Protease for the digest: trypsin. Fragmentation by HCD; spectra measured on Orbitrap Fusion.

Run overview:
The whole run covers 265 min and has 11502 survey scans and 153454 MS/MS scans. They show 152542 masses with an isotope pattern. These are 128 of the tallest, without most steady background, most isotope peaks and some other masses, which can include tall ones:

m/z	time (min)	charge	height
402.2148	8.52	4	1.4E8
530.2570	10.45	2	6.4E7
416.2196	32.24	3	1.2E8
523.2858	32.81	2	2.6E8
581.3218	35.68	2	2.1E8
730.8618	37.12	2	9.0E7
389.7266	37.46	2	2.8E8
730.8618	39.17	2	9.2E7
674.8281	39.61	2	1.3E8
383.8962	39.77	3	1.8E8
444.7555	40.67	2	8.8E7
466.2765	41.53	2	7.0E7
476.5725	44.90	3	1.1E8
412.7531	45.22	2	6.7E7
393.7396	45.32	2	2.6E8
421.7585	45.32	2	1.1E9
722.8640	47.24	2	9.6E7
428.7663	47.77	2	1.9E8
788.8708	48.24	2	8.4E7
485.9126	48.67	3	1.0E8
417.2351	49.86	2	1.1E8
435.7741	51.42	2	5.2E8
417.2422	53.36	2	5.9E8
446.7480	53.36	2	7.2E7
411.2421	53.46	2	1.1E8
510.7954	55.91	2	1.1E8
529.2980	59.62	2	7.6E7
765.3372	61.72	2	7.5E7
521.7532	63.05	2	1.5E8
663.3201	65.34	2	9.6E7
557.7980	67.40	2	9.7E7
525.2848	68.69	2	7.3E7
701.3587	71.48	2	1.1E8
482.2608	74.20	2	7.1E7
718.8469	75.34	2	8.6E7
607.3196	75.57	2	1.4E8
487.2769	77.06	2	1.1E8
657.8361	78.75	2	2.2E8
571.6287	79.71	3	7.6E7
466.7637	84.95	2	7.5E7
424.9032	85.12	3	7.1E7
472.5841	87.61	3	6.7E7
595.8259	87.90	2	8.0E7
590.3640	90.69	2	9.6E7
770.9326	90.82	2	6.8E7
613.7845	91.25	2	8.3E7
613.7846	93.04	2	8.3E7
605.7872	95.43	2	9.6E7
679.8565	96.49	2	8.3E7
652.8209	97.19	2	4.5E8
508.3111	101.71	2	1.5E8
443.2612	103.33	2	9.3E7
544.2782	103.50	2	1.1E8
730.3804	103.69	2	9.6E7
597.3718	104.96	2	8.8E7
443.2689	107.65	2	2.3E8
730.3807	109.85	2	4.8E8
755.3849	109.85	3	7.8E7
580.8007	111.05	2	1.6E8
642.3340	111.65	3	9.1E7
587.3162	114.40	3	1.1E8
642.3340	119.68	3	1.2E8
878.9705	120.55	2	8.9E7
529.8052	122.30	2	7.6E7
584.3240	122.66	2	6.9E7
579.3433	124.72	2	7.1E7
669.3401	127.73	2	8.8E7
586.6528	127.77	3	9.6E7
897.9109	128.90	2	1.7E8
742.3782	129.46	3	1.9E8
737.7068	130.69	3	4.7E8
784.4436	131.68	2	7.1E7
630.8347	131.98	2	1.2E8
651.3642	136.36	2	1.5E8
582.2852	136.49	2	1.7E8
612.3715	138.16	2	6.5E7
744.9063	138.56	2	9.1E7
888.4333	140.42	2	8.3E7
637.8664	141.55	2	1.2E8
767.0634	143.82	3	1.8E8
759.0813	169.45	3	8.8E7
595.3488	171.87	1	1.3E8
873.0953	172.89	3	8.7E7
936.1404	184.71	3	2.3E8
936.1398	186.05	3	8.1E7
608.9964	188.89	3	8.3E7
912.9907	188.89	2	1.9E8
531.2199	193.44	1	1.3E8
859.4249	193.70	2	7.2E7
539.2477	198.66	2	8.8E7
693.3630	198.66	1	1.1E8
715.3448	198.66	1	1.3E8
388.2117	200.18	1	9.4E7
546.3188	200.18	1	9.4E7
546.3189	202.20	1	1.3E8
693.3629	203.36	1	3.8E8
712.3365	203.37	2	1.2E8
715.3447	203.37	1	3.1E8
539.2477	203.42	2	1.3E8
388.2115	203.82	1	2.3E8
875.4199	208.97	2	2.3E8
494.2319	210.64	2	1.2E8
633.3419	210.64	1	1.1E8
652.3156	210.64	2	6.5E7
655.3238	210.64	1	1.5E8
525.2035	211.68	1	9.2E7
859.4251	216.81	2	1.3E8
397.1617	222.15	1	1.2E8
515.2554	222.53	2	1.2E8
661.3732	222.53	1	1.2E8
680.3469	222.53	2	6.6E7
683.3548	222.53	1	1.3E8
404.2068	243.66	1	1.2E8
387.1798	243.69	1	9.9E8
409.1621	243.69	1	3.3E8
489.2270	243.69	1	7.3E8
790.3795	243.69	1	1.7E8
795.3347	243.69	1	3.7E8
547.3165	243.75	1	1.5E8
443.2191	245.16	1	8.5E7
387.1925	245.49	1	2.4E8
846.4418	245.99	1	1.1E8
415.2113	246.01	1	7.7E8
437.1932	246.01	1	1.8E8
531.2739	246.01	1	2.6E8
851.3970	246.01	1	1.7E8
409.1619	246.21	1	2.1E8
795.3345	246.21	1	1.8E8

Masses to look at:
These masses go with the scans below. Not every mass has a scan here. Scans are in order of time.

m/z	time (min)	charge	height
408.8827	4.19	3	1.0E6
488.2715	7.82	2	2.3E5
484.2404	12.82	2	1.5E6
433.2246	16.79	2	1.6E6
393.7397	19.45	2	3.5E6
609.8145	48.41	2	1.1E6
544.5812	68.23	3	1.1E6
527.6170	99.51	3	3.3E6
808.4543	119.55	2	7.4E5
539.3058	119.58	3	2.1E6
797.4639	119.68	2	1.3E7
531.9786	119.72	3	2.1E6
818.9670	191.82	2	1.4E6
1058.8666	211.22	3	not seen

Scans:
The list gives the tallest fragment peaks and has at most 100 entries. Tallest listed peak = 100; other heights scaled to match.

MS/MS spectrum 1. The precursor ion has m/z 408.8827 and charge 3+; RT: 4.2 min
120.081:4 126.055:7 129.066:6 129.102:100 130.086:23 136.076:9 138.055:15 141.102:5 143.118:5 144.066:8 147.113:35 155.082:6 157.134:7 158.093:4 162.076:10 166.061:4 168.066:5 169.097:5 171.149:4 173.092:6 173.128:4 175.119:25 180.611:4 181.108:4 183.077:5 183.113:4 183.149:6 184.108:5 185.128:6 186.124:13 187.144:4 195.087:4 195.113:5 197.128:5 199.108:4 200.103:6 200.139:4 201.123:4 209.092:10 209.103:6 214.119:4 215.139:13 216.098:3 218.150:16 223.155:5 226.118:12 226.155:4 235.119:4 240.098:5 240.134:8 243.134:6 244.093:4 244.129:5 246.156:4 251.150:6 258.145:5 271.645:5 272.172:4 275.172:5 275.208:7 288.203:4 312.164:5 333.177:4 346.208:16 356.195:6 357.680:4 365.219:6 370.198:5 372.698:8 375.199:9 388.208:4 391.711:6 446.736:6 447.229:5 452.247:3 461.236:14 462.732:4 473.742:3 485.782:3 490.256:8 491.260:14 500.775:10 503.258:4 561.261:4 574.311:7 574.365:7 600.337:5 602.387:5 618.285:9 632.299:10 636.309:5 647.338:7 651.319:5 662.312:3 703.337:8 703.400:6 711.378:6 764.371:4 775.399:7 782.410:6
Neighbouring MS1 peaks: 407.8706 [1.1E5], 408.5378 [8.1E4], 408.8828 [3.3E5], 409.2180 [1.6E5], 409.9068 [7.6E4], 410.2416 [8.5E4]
Best candidate: AKS[+27.9949]QAHIDAGAK
Certainty: moderate, 80%
Also possible: AK[+27.9949]SQAHIDAGAK [very low, 5%]
Positional isomers that this scan does not fully resolve.
Explained peaks, assuming the first: 129.102 [y1-18], 130.086 [y1-17], 147.113 [y1], 183.113 [b2-17], 200.103 [internal-AGA], 200.139 [b2], 201.123 [y2-17], 218.150 [y2], 244.093 [internal-DAG], 258.145 [y3-17], 275.172 [y3], 346.208 [y4], 356.195 [y7^2], 391.711 [y8^2], 446.736 [y9-18^2], 447.229 [y9-17^2], 461.236 [y5], 651.319 [b6], 711.378 [y7], 782.410 [y8]

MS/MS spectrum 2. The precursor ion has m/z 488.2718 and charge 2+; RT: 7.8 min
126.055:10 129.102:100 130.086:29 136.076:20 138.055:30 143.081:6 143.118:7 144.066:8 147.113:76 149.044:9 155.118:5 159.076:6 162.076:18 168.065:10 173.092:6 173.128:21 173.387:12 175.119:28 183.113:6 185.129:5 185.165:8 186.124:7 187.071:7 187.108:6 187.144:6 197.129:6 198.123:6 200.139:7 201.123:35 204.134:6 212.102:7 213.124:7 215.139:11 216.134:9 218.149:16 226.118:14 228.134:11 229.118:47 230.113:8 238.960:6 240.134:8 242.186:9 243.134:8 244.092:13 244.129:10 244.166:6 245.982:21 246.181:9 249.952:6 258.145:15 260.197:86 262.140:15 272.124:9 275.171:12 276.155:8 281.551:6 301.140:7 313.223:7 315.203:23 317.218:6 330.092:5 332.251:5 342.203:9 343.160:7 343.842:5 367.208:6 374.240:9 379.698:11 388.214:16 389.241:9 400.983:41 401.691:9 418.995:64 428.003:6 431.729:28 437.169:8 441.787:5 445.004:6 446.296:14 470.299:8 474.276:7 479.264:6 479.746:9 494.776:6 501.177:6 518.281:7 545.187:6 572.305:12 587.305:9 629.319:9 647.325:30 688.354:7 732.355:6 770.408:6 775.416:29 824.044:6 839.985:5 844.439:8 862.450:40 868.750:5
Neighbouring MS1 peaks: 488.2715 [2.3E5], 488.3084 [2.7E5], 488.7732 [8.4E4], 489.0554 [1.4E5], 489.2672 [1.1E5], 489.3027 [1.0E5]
Best candidate: no peptide assigned

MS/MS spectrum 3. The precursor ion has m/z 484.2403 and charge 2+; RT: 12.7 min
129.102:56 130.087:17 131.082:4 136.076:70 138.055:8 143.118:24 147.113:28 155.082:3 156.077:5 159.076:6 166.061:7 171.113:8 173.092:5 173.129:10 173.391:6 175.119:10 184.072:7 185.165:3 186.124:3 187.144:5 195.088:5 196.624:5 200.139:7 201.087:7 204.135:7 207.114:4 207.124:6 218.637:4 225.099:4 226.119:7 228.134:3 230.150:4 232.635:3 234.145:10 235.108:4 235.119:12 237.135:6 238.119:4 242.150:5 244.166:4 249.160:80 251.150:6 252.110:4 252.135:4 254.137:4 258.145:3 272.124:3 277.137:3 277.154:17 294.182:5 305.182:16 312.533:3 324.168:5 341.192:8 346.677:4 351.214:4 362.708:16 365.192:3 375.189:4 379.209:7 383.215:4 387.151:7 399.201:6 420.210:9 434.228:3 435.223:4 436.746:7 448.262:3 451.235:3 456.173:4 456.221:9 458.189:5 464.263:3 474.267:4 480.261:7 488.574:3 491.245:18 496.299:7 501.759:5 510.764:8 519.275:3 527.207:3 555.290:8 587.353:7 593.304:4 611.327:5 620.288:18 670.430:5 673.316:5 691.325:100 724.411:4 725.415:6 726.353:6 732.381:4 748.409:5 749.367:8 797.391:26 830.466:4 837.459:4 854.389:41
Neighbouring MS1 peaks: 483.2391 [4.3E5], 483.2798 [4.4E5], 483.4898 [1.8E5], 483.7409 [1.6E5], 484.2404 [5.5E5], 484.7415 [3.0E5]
Best candidate: IYAEADASK
Certainty: very high, 99%
Explained peaks: 129.102 [y1-18], 130.087 [y1-17], 131.082 [internal-AS-28], 136.076 [Imm-Y], 147.113 [y1], 159.076 [internal-AS], 173.092 [internal-AE-28], 201.087 [internal-AE], 207.114 [internal-YA-28], 234.145 [y2], 235.108 [internal-YA], 249.160 [a2], 272.124 [internal-AEA], 277.154 [b2], 305.182 [y3], 387.151 [internal-AEAD], 420.210 [y4], 491.245 [y5], 620.288 [y6], 673.316 [y7-18], 691.325 [y7], 854.389 [y8]

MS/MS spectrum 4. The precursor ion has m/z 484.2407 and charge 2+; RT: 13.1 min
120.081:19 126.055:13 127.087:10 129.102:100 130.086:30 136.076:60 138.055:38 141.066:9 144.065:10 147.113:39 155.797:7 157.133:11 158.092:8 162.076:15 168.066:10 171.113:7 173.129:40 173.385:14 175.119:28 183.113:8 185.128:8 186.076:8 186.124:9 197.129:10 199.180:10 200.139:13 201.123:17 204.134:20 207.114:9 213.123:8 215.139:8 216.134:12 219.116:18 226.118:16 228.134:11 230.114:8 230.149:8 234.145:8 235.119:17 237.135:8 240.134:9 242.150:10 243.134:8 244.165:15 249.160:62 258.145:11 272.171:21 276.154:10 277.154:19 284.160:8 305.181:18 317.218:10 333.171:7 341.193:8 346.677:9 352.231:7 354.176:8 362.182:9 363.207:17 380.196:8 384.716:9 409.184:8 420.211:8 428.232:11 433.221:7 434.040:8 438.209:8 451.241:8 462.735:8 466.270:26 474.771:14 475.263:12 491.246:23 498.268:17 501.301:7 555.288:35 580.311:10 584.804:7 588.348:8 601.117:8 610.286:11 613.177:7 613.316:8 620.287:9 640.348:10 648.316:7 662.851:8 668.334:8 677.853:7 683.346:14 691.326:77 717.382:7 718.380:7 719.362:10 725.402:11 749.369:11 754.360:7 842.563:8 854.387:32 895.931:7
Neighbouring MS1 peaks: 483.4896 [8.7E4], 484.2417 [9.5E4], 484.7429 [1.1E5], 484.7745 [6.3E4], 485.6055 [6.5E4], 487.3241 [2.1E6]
Same precursor as scan 3 and at about the same time. Recurring here: scan 3's y1, y2, y3, y4, y5, y6, y7 and y8.
Best candidate: IYAEADASK
Certainty: very high, 99%
Explained peaks: 129.102 [y1-18], 130.086 [y1-17], 136.076 [Imm-Y], 147.113 [y1], 216.134 [y2-18], 234.145 [y2], 249.160 [a2], 277.154 [b2], 305.181 [y3], 420.211 [y4], 491.246 [y5], 620.287 [y6], 691.326 [y7], 854.387 [y8]

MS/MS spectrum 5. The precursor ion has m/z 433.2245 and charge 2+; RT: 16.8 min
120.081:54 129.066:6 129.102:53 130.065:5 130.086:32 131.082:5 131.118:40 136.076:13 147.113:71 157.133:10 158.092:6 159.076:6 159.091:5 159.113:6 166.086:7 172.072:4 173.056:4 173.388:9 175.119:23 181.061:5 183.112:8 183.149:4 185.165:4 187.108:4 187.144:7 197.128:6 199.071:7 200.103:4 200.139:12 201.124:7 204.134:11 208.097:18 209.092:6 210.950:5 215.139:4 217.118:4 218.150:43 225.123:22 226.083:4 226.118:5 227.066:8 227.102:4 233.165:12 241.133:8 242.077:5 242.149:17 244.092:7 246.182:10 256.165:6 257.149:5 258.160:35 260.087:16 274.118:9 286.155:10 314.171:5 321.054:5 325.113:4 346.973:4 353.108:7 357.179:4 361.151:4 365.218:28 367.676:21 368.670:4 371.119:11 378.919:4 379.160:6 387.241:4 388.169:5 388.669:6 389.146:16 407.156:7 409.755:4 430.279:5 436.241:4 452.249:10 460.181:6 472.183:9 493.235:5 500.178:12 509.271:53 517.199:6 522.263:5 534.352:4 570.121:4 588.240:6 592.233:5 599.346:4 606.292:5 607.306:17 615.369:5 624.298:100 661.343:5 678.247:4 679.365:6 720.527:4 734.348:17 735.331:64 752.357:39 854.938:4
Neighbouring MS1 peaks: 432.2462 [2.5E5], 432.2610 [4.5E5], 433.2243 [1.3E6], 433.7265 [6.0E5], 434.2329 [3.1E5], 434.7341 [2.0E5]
Best candidate: IQDGSFAK
Certainty: very high, 99%
Explained peaks: 120.081 [Imm-F], 129.102 [y1-18], 130.086 [y1-17], 147.113 [y1], 173.056 [internal-DG], 200.139 [y2-18], 201.124 [y2-17], 218.150 [y2], 225.123 [b2-17], 242.077 [internal-DGS-18], 242.149 [b2], 244.092 [internal-QD], 260.087 [internal-DGS], 357.179 [b3], 365.218 [y3], 367.676 [y7-18^2], 407.156 [internal-DGSF], 452.249 [y4], 509.271 [y5], 606.292 [y6-18], 624.298 [y6], 734.348 [y7-18], 735.331 [y7-17], 752.357 [y7]

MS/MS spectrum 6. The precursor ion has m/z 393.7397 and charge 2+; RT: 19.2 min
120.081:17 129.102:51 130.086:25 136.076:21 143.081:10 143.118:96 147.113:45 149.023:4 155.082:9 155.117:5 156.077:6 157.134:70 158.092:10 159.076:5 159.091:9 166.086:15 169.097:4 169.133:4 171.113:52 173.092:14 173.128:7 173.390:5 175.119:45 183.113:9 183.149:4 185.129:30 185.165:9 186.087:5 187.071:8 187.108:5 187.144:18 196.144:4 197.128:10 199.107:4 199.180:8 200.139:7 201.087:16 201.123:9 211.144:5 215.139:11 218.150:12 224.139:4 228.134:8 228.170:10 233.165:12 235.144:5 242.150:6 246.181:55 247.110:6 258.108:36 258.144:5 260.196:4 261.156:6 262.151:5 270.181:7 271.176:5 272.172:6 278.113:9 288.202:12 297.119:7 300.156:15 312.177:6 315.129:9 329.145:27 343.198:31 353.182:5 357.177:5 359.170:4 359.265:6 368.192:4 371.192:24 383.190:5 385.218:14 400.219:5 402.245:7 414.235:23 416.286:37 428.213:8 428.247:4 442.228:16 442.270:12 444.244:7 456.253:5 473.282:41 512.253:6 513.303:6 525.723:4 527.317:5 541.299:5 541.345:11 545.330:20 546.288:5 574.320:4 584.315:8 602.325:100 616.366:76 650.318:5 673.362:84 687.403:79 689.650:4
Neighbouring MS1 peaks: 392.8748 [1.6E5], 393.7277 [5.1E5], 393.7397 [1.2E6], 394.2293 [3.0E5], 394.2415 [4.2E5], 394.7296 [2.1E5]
Best candidate: VAAEGIVK
Certainty: very high, 99%
Explained peaks: 129.102 [y1-18], 130.086 [y1-17], 143.118 [a2], 147.113 [y1], 171.113 [b2], 224.139 [b3-18], 228.170 [y2-18], 242.150 [b3], 246.181 [y2], 258.108 [internal-AEG], 270.181 [internal-GIV], 300.156 [internal-EGI], 329.145 [internal-AAEG], 343.198 [a4], 353.182 [b4-18], 359.265 [y3], 371.192 [b4], 400.219 [a5], 416.286 [y4], 428.213 [b5], 513.303 [a6], 527.317 [y5-18], 541.299 [b6], 545.330 [y5], 616.366 [y6], 687.403 [y7]

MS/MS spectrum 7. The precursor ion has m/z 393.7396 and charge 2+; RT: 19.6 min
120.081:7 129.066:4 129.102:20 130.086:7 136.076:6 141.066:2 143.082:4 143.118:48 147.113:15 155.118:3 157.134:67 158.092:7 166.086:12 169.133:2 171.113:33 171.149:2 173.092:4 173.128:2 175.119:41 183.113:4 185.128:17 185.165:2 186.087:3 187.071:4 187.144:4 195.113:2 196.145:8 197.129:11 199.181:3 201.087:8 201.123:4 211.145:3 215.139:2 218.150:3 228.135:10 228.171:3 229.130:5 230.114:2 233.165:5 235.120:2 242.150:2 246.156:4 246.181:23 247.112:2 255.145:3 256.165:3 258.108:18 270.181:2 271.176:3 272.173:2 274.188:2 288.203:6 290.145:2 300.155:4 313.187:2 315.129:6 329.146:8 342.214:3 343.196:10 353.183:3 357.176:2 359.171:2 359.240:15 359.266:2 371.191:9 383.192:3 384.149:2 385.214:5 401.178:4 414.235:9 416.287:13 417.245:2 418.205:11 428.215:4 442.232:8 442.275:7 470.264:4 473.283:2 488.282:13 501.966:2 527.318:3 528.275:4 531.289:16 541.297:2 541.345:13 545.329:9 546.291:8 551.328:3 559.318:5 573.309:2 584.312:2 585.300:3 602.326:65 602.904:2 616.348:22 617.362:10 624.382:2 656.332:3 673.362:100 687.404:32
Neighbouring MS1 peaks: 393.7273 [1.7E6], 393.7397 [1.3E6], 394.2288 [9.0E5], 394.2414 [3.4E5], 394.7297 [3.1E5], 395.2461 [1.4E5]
Same precursor as scan 6 and at about the same time. The peaks in common include scan 6's b5, b6, y1, y2, y3, y4, y5 and y7.
Best candidate: VAAEGIVK
Certainty: very high, 99%
Explained peaks: 129.102 [y1-18], 130.086 [y1-17], 143.118 [a2], 147.113 [y1], 171.113 [b2], 228.171 [y2-18], 242.150 [b3], 246.181 [y2], 258.108 [internal-AEG], 270.181 [internal-GIV], 300.155 [internal-EGI], 329.146 [internal-AAEG], 343.196 [a4], 353.183 [b4-18], 359.266 [y3], 371.191 [b4], 416.287 [y4], 428.215 [b5], 527.318 [y5-18], 541.297 [b6], 545.329 [y5], 687.404 [y7]

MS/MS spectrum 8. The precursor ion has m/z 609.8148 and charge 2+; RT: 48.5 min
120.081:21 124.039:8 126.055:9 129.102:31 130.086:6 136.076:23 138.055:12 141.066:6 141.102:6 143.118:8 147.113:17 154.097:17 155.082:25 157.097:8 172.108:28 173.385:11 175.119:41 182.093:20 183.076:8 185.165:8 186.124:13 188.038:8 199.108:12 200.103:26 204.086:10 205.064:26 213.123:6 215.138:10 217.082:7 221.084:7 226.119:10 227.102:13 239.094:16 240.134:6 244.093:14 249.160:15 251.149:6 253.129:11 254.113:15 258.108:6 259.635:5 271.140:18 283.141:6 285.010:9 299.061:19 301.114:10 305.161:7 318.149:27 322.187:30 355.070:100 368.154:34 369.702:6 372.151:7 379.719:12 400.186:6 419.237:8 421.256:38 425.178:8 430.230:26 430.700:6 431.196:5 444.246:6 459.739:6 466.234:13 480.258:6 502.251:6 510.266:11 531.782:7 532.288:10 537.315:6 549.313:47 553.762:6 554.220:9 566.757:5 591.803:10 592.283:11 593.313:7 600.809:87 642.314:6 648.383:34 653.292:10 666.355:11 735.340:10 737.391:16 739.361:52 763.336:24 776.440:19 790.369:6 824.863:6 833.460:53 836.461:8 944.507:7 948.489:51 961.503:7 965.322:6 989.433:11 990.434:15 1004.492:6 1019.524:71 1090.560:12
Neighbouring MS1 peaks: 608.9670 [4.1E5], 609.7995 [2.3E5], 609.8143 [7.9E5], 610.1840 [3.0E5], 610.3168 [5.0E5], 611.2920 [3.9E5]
Best candidate: QAADGQVQVFR
Certainty: very high, 99%
Explained peaks: 120.081 [Imm-F], 172.108 [a2], 175.119 [y1], 182.093 [b2-18], 183.076 [b2-17], 200.103 [b2], 244.093 [internal-ADG], 253.129 [b3-18], 254.113 [b3-17], 258.108 [internal-AAD], 271.140 [b3], 301.114 [internal-DGQ], 305.161 [y2-17], 322.187 [y2], 368.154 [b4-18], 372.151 [internal-ADGQ], 421.256 [y3], 425.178 [b5-18], 466.234 [y8-17^2], 510.266 [y9^2], 532.288 [y4-17], 549.313 [y4], 554.220 [b6-17], 600.809 [prec-18^2], 648.383 [y5], 653.292 [b7-17], 776.440 [y6], 833.460 [y7], 948.489 [y8], 1019.524 [y9], 1090.560 [y10]

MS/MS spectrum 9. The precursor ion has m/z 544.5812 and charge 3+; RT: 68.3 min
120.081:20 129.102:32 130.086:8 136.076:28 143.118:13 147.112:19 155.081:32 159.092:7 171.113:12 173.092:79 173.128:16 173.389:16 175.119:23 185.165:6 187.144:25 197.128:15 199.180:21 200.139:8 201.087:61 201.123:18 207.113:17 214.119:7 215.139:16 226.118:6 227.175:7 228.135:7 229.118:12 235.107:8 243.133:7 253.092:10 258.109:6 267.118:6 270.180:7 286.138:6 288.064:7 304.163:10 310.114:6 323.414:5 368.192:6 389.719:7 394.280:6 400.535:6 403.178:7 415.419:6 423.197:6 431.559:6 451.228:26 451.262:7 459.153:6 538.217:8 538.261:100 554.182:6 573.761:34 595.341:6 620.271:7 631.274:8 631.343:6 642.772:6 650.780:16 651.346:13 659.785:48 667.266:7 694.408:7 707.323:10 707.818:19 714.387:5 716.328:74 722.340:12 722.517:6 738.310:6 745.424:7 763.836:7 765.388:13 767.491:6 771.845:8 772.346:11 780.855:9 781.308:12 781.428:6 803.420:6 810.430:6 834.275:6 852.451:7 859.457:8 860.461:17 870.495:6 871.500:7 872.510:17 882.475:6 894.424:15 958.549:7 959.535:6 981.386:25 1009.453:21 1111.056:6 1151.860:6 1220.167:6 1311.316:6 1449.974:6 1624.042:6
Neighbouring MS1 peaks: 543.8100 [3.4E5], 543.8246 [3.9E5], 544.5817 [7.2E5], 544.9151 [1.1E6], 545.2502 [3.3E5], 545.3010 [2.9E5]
Best candidate: AEIGDHDENISFER
Certainty: very high, 99%
Explained peaks: 120.081 [Imm-F], 143.118 [internal-IG-28], 171.113 [internal-IG], 173.092 [a2], 173.128 [internal-IS-28], 175.119 [y1], 200.139 [internal-NI-28], 201.087 [b2], 201.123 [internal-IS], 207.113 [internal-SF-28], 215.139 [internal-EI-28], 226.118 [y3^2], 228.135 [internal-NI], 235.107 [internal-SF], 243.133 [internal-EI], 253.092 [internal-DH], 286.138 [internal-IGD], 304.163 [y2], 310.114 [internal-GDH], 423.197 [internal-IGDH], 451.228 [y3], 538.261 [y4], 573.761 [y9^2], 631.274 [y10^2], 650.780 [y11-18^2], 651.346 [y5], 659.785 [y11^2], 707.323 [y12-18^2], 707.818 [y12-17^2], 716.328 [y12^2], 738.310 [b7], 765.388 [y6], 771.845 [y13-18^2], 772.346 [y13-18^2 isotope], 780.855 [y13^2], 894.424 [y7], 981.386 [b9], 1009.453 [y8]

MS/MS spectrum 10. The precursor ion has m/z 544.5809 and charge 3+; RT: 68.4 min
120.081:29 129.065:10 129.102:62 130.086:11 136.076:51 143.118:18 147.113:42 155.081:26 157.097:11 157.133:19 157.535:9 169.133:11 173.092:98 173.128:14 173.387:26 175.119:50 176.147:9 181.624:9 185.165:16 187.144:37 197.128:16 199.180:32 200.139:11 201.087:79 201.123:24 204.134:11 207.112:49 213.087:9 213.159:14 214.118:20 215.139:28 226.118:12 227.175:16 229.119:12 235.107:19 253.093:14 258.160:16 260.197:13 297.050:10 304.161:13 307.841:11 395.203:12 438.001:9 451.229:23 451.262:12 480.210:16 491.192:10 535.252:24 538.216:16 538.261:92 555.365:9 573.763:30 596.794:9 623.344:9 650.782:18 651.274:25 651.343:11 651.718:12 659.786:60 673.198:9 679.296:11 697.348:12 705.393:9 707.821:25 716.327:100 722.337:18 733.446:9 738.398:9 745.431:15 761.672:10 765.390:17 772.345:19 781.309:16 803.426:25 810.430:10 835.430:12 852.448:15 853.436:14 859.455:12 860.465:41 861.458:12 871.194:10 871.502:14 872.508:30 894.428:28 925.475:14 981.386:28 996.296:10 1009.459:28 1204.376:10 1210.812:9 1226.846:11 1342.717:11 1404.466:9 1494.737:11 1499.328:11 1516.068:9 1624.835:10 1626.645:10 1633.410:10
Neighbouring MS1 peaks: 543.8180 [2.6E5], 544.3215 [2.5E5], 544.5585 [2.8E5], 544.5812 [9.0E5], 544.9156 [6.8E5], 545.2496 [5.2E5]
The same precursor as scan 9 and at about the same time. Shared peaks include that scan's y4, y5, y6, y7, y8, y9^2, y11^2 and y12^2.
Best candidate: AEIGDHDENISFER
Certainty: very high, 99%
Explained peaks: 120.081 [Imm-F], 173.092 [a2], 175.119 [y1], 201.087 [b2], 226.118 [y3^2], 304.161 [y2], 451.229 [y3], 491.192 [b9^2], 538.261 [y4], 573.763 [y9^2], 650.782 [y11-18^2], 651.274 [y11-17^2], 651.343 [y5], 659.786 [y11^2], 707.821 [y12-17^2], 716.327 [y12^2], 765.390 [y6], 772.345 [y13-17^2], 894.428 [y7], 981.386 [b9], 1009.459 [y8]

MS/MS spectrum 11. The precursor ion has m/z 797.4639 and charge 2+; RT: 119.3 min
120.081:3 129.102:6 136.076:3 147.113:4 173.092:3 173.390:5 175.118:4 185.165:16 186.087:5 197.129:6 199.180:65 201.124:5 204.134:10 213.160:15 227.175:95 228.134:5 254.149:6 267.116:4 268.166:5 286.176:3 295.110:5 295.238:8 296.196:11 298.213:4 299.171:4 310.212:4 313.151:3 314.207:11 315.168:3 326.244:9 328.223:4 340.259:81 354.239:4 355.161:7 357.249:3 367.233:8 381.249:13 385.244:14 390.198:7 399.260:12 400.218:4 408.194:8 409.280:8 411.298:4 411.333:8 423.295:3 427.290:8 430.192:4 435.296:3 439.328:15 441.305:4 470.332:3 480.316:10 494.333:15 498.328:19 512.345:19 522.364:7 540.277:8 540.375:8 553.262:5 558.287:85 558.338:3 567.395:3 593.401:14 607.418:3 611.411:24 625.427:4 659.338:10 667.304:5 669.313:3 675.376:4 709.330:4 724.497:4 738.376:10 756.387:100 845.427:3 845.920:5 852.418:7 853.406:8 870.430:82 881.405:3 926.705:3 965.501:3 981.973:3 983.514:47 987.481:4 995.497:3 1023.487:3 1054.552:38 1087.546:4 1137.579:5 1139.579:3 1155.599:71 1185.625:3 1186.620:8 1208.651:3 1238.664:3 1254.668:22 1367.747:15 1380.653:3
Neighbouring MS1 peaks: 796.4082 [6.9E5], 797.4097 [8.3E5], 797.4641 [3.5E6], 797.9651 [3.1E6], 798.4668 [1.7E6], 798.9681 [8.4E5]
Best candidate: LILVTAINPTPAGEGK
Certainty: very high, 99%
Explained peaks: 129.102 [y1-18], 147.113 [y1], 173.092 [internal-TA], 185.165 [internal-LV-28], 199.180 [a2], 201.124 [internal-VT], 204.134 [y2], 213.160 [internal-LV], 227.175 [b2], 228.134 [internal-IN], 268.166 [internal-TAI-18], 286.176 [internal-TAI], 296.196 [internal-LVT-18], 299.171 [internal-AIN], 313.151 [internal-NPT], 314.207 [internal-LVT], 315.168 [y3-18], 326.244 [internal-ILV], 340.259 [b3], 355.161 [internal-PAGE], 385.244 [internal-LVTA], 390.198 [y4], 400.218 [internal-TAIN], 411.333 [a4], 427.290 [internal-ILVT], 439.328 [b4], 522.364 [b5-18], 540.277 [y6-18], 540.375 [b5], 553.262 [internal-PTPAGE], 558.287 [y6], 593.401 [b6-18], 611.411 [b6], 659.338 [y7], 675.376 [y14-18^2], 724.497 [b7], 738.376 [y8-18], 756.387 [y8], 852.418 [y9-18], 853.406 [y9-17], 870.430 [y9], 965.501 [y10-18], 983.514 [y10], 1054.552 [y11], 1137.579 [y12-18], 1155.599 [y12], 1254.668 [y13], 1367.747 [y14]

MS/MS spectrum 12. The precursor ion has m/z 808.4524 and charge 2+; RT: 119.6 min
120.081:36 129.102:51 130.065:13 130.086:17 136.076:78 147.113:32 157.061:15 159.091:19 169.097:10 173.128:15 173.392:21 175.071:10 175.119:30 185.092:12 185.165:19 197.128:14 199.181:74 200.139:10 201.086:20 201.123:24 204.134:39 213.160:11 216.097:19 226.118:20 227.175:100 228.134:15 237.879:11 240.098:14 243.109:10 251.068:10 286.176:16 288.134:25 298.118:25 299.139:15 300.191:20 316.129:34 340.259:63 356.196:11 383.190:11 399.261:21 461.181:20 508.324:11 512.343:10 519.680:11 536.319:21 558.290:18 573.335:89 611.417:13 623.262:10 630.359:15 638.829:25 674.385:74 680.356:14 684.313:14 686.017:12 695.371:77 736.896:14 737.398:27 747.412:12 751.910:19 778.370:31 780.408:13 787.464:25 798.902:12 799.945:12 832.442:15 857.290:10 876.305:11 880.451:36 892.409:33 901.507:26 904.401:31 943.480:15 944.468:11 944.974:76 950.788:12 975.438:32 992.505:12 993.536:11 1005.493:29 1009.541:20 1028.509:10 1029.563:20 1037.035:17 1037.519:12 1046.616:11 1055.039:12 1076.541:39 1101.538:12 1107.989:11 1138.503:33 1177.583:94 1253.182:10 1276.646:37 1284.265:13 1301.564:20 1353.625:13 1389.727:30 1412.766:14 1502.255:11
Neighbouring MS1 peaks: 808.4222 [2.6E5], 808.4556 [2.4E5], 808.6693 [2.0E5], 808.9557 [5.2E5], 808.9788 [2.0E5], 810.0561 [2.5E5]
Compared with scan 11, the neutral mass is about 21.98 Da heavier. Shared peaks include that scan's b2, b3, b6, y1 and y2. Moved by the same mass: scan 11's y8 to 778.370, y9 to 892.409, y10 to 1005.493, y11 to 1076.541, y12 to 1177.583.
Best candidate: LILVTAINPTPAGEGK and a sodium ion in place of a proton (+21.982 Da), position not fixed by the fragments
Certainty: high, 90%
Explained peaks: 129.102 [y1-18], 130.086 [y1-17], 147.113 [y1], 199.181 [a2], 204.134 [y2], 226.118 [internal-PAG], 227.175 [b2], 286.176 [internal-TAI], 340.259 [b3], 611.417 [b6], 638.829 [y13^2], 695.371 [y14^2], 751.910 [y15^2], 778.370 [y8], 799.945 [prec-17^2], 892.409 [y9], 1005.493 [y10], 1076.541 [y11], 1177.583 [y12], 1276.646 [y13], 1389.727 [y14], 1412.766 [b14]

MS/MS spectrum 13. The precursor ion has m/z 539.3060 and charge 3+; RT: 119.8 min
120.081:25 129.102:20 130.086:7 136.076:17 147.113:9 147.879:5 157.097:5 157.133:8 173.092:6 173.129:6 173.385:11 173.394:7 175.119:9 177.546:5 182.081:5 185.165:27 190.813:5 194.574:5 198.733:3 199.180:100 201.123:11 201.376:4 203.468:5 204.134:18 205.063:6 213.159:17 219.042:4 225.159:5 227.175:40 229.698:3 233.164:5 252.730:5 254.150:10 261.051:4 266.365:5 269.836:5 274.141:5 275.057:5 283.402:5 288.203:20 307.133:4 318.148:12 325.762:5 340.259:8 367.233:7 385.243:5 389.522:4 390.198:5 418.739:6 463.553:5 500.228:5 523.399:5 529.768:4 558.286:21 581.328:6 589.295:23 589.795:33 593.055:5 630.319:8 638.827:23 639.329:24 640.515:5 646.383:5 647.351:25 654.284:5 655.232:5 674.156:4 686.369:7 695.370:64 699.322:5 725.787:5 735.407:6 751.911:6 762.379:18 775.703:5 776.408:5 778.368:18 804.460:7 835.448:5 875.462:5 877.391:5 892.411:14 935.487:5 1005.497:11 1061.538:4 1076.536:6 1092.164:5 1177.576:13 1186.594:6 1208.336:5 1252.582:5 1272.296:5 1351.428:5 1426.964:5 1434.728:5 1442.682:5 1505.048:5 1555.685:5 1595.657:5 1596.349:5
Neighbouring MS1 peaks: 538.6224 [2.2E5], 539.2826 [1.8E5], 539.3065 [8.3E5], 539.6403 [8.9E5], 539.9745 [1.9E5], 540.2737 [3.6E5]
The same neutral mass and time as scan 12, whose y8, y9, y10, y11, y12, y13^2, y14^2 and y15^2 recur. So this is probably the same peptide, though this scan can't settle it alone.
Best candidate: unassigned

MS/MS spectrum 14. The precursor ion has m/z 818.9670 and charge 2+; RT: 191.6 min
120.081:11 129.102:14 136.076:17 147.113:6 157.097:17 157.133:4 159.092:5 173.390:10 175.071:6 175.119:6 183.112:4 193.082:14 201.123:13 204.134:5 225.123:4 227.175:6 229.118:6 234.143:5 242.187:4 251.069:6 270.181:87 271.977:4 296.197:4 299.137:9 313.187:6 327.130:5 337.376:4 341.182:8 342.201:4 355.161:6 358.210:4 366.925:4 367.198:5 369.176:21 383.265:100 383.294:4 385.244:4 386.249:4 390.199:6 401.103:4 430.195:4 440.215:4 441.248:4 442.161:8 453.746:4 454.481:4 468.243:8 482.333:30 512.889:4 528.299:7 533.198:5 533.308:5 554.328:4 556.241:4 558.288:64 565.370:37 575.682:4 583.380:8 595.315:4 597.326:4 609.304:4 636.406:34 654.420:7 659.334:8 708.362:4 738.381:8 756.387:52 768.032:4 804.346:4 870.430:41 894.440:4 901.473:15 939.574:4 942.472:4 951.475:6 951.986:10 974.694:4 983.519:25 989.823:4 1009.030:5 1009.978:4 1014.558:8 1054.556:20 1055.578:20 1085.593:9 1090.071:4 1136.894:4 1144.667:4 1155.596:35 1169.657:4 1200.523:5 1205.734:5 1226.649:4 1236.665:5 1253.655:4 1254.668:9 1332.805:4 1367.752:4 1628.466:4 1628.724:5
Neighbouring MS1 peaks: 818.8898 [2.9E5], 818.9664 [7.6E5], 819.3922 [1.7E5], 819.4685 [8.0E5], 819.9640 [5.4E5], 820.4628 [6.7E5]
Compared with scan 11, the neutral mass is about 43.01 Da heavier. Shared peaks include that scan's y7, y8, y9, y10, y11, y12, y13 and y14. Shifted by that mass: that scan's b2 to 270.181, b3 to 383.265, b4 to 482.333, b5 to 583.380, b6 to 654.420.
Best candidate: [+43.0058]-LILVTAINPTPAGEGK
Certainty: high, 90%
Explained peaks: 129.102 [a1], 147.113 [y1], 157.097 [b1], 183.112 [internal-VT-18], 201.123 [internal-VT], 204.134 [y2], 227.175 [internal-IL], 242.187 [a2], 270.181 [b2], 355.161 [internal-PAGE], 367.198 [internal-PTPA], 383.265 [b3], 385.244 [internal-LVTA], 390.199 [y4], 482.333 [b4], 558.288 [y6], 565.370 [b5-18], 583.380 [b5], 636.406 [b6-18], 654.420 [b6], 659.334 [y7], 738.381 [y8-18], 756.387 [y8], 870.430 [y9], 983.519 [y10], 1054.556 [y11], 1155.596 [y12], 1236.665 [y13-18], 1254.668 [y13], 1367.752 [y14]

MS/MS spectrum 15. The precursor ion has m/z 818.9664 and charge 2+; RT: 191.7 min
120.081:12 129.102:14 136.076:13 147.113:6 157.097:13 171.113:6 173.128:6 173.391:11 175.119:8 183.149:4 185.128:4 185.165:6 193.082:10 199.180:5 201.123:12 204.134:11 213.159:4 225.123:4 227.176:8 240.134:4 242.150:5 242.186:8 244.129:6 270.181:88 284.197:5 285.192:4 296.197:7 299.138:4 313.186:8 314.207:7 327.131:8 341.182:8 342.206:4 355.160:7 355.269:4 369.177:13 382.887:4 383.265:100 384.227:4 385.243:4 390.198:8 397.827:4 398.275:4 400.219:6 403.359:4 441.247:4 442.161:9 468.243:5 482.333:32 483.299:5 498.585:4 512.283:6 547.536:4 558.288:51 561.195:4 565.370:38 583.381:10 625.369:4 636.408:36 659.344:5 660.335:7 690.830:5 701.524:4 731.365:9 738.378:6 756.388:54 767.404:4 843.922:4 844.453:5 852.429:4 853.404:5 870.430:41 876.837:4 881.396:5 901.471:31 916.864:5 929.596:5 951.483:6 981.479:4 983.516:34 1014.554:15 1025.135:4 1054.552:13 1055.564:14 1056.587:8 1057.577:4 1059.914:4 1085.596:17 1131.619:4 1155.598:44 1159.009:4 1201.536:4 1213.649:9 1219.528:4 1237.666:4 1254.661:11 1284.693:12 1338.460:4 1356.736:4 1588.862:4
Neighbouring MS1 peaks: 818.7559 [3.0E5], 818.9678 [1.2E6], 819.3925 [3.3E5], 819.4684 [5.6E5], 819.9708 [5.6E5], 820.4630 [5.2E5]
Same precursor as scan 14 and at about the same time. The peaks in common include that scan's y4, y6, y8, y9, y10, y11, y12 and y13.
Best candidate: [+43.0058]-LILVTAINPTPAGEGK
Certainty: high, 90%
Explained peaks: 129.102 [a1], 147.113 [y1], 157.097 [b1], 173.128 [internal-VT-28], 185.128 [internal-AI], 185.165 [internal-LV-28], 199.180 [internal-IL-28], 201.123 [internal-VT], 204.134 [y2], 213.159 [internal-LV], 227.176 [internal-IL], 242.186 [a2], 270.181 [b2], 296.197 [internal-LVT-18], 314.207 [internal-LVT], 355.160 [internal-PAGE], 355.269 [a3], 383.265 [b3], 385.243 [internal-LVTA], 390.198 [y4], 400.219 [internal-TAIN], 482.333 [b4], 558.288 [y6], 565.370 [b5-18], 583.381 [b5], 636.408 [b6-18], 738.378 [y8-18], 756.388 [y8], 852.429 [y9-18], 853.404 [y9-17], 870.430 [y9], 983.516 [y10], 1054.552 [y11], 1055.564 [y11 isotope], 1155.598 [y12], 1254.661 [y13]

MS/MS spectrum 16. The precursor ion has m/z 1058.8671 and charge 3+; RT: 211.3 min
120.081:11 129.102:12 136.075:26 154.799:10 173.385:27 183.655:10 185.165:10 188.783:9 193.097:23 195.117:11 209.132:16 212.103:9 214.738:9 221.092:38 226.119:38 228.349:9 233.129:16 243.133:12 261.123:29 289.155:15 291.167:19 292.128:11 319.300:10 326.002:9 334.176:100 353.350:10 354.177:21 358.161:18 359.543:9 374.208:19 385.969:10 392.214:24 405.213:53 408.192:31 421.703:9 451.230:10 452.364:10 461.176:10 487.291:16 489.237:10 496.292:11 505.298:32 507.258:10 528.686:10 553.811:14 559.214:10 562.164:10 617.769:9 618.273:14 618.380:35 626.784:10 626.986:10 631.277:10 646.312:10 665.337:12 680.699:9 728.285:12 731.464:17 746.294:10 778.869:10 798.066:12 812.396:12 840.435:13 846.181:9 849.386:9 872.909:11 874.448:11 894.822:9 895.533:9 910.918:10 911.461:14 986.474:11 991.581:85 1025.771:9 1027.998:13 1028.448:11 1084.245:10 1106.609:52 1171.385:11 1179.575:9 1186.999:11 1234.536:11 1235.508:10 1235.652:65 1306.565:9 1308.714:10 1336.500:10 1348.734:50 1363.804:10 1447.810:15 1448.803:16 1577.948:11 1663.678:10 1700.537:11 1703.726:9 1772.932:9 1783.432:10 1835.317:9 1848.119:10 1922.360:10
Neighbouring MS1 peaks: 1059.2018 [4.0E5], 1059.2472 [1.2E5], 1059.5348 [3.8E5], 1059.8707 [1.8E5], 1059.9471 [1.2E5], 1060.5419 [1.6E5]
Best candidate: GYIAPYFVTNADDQTAVLEDPYILLTSGK
Certainty: very high, 99%
Explained peaks: 120.081 [Imm-F], 129.102 [y1-18], 136.075 [Imm-Y], 193.097 [a2], 221.092 [b2], 233.129 [internal-PY-28], 243.133 [internal-LE], 261.123 [internal-PY], 291.167 [y3], 334.176 [b3], 358.161 [internal-LED], 374.208 [y4-18], 392.214 [y4], 405.213 [b4], 408.192 [internal-PYF], 487.291 [y5-18], 489.237 [internal-DPYI], 496.292 [y9^2], 505.298 [y5], 507.258 [internal-PYFV], 553.811 [y10^2], 618.380 [y6], 731.464 [y7], 812.396 [b7], 911.461 [b8], 991.581 [y9], 1106.609 [y10], 1179.575 [b11-18], 1235.652 [y11], 1348.734 [y12], 1447.810 [y13], 1448.803 [y13 isotope]

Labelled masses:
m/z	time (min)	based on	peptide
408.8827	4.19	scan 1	AKS[+27.9949]QAHIDAGAK (site uncertain)
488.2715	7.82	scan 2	unassigned
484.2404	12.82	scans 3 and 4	IYAEADASK
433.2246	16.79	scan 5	IQDGSFAK
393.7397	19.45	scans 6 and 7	VAAEGIVK
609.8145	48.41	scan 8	QAADGQVQVFR
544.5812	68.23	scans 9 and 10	AEIGDHDENISFER
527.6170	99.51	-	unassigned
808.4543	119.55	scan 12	LILVTAINPTPAGEGK + a sodium ion in place of a proton (+21.982 Da) (site open)
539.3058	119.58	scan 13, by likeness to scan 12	LILVTAINPTPAGEGK with a sodium ion in place of a proton (+21.982 Da); the site is not settled
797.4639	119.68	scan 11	LILVTAINPTPAGEGK
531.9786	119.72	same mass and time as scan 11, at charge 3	LILVTAINPTPAGEGK
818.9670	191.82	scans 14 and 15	[+43.0058]-LILVTAINPTPAGEGK
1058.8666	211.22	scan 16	GYIAPYFVTNADDQTAVLEDPYILLTSGK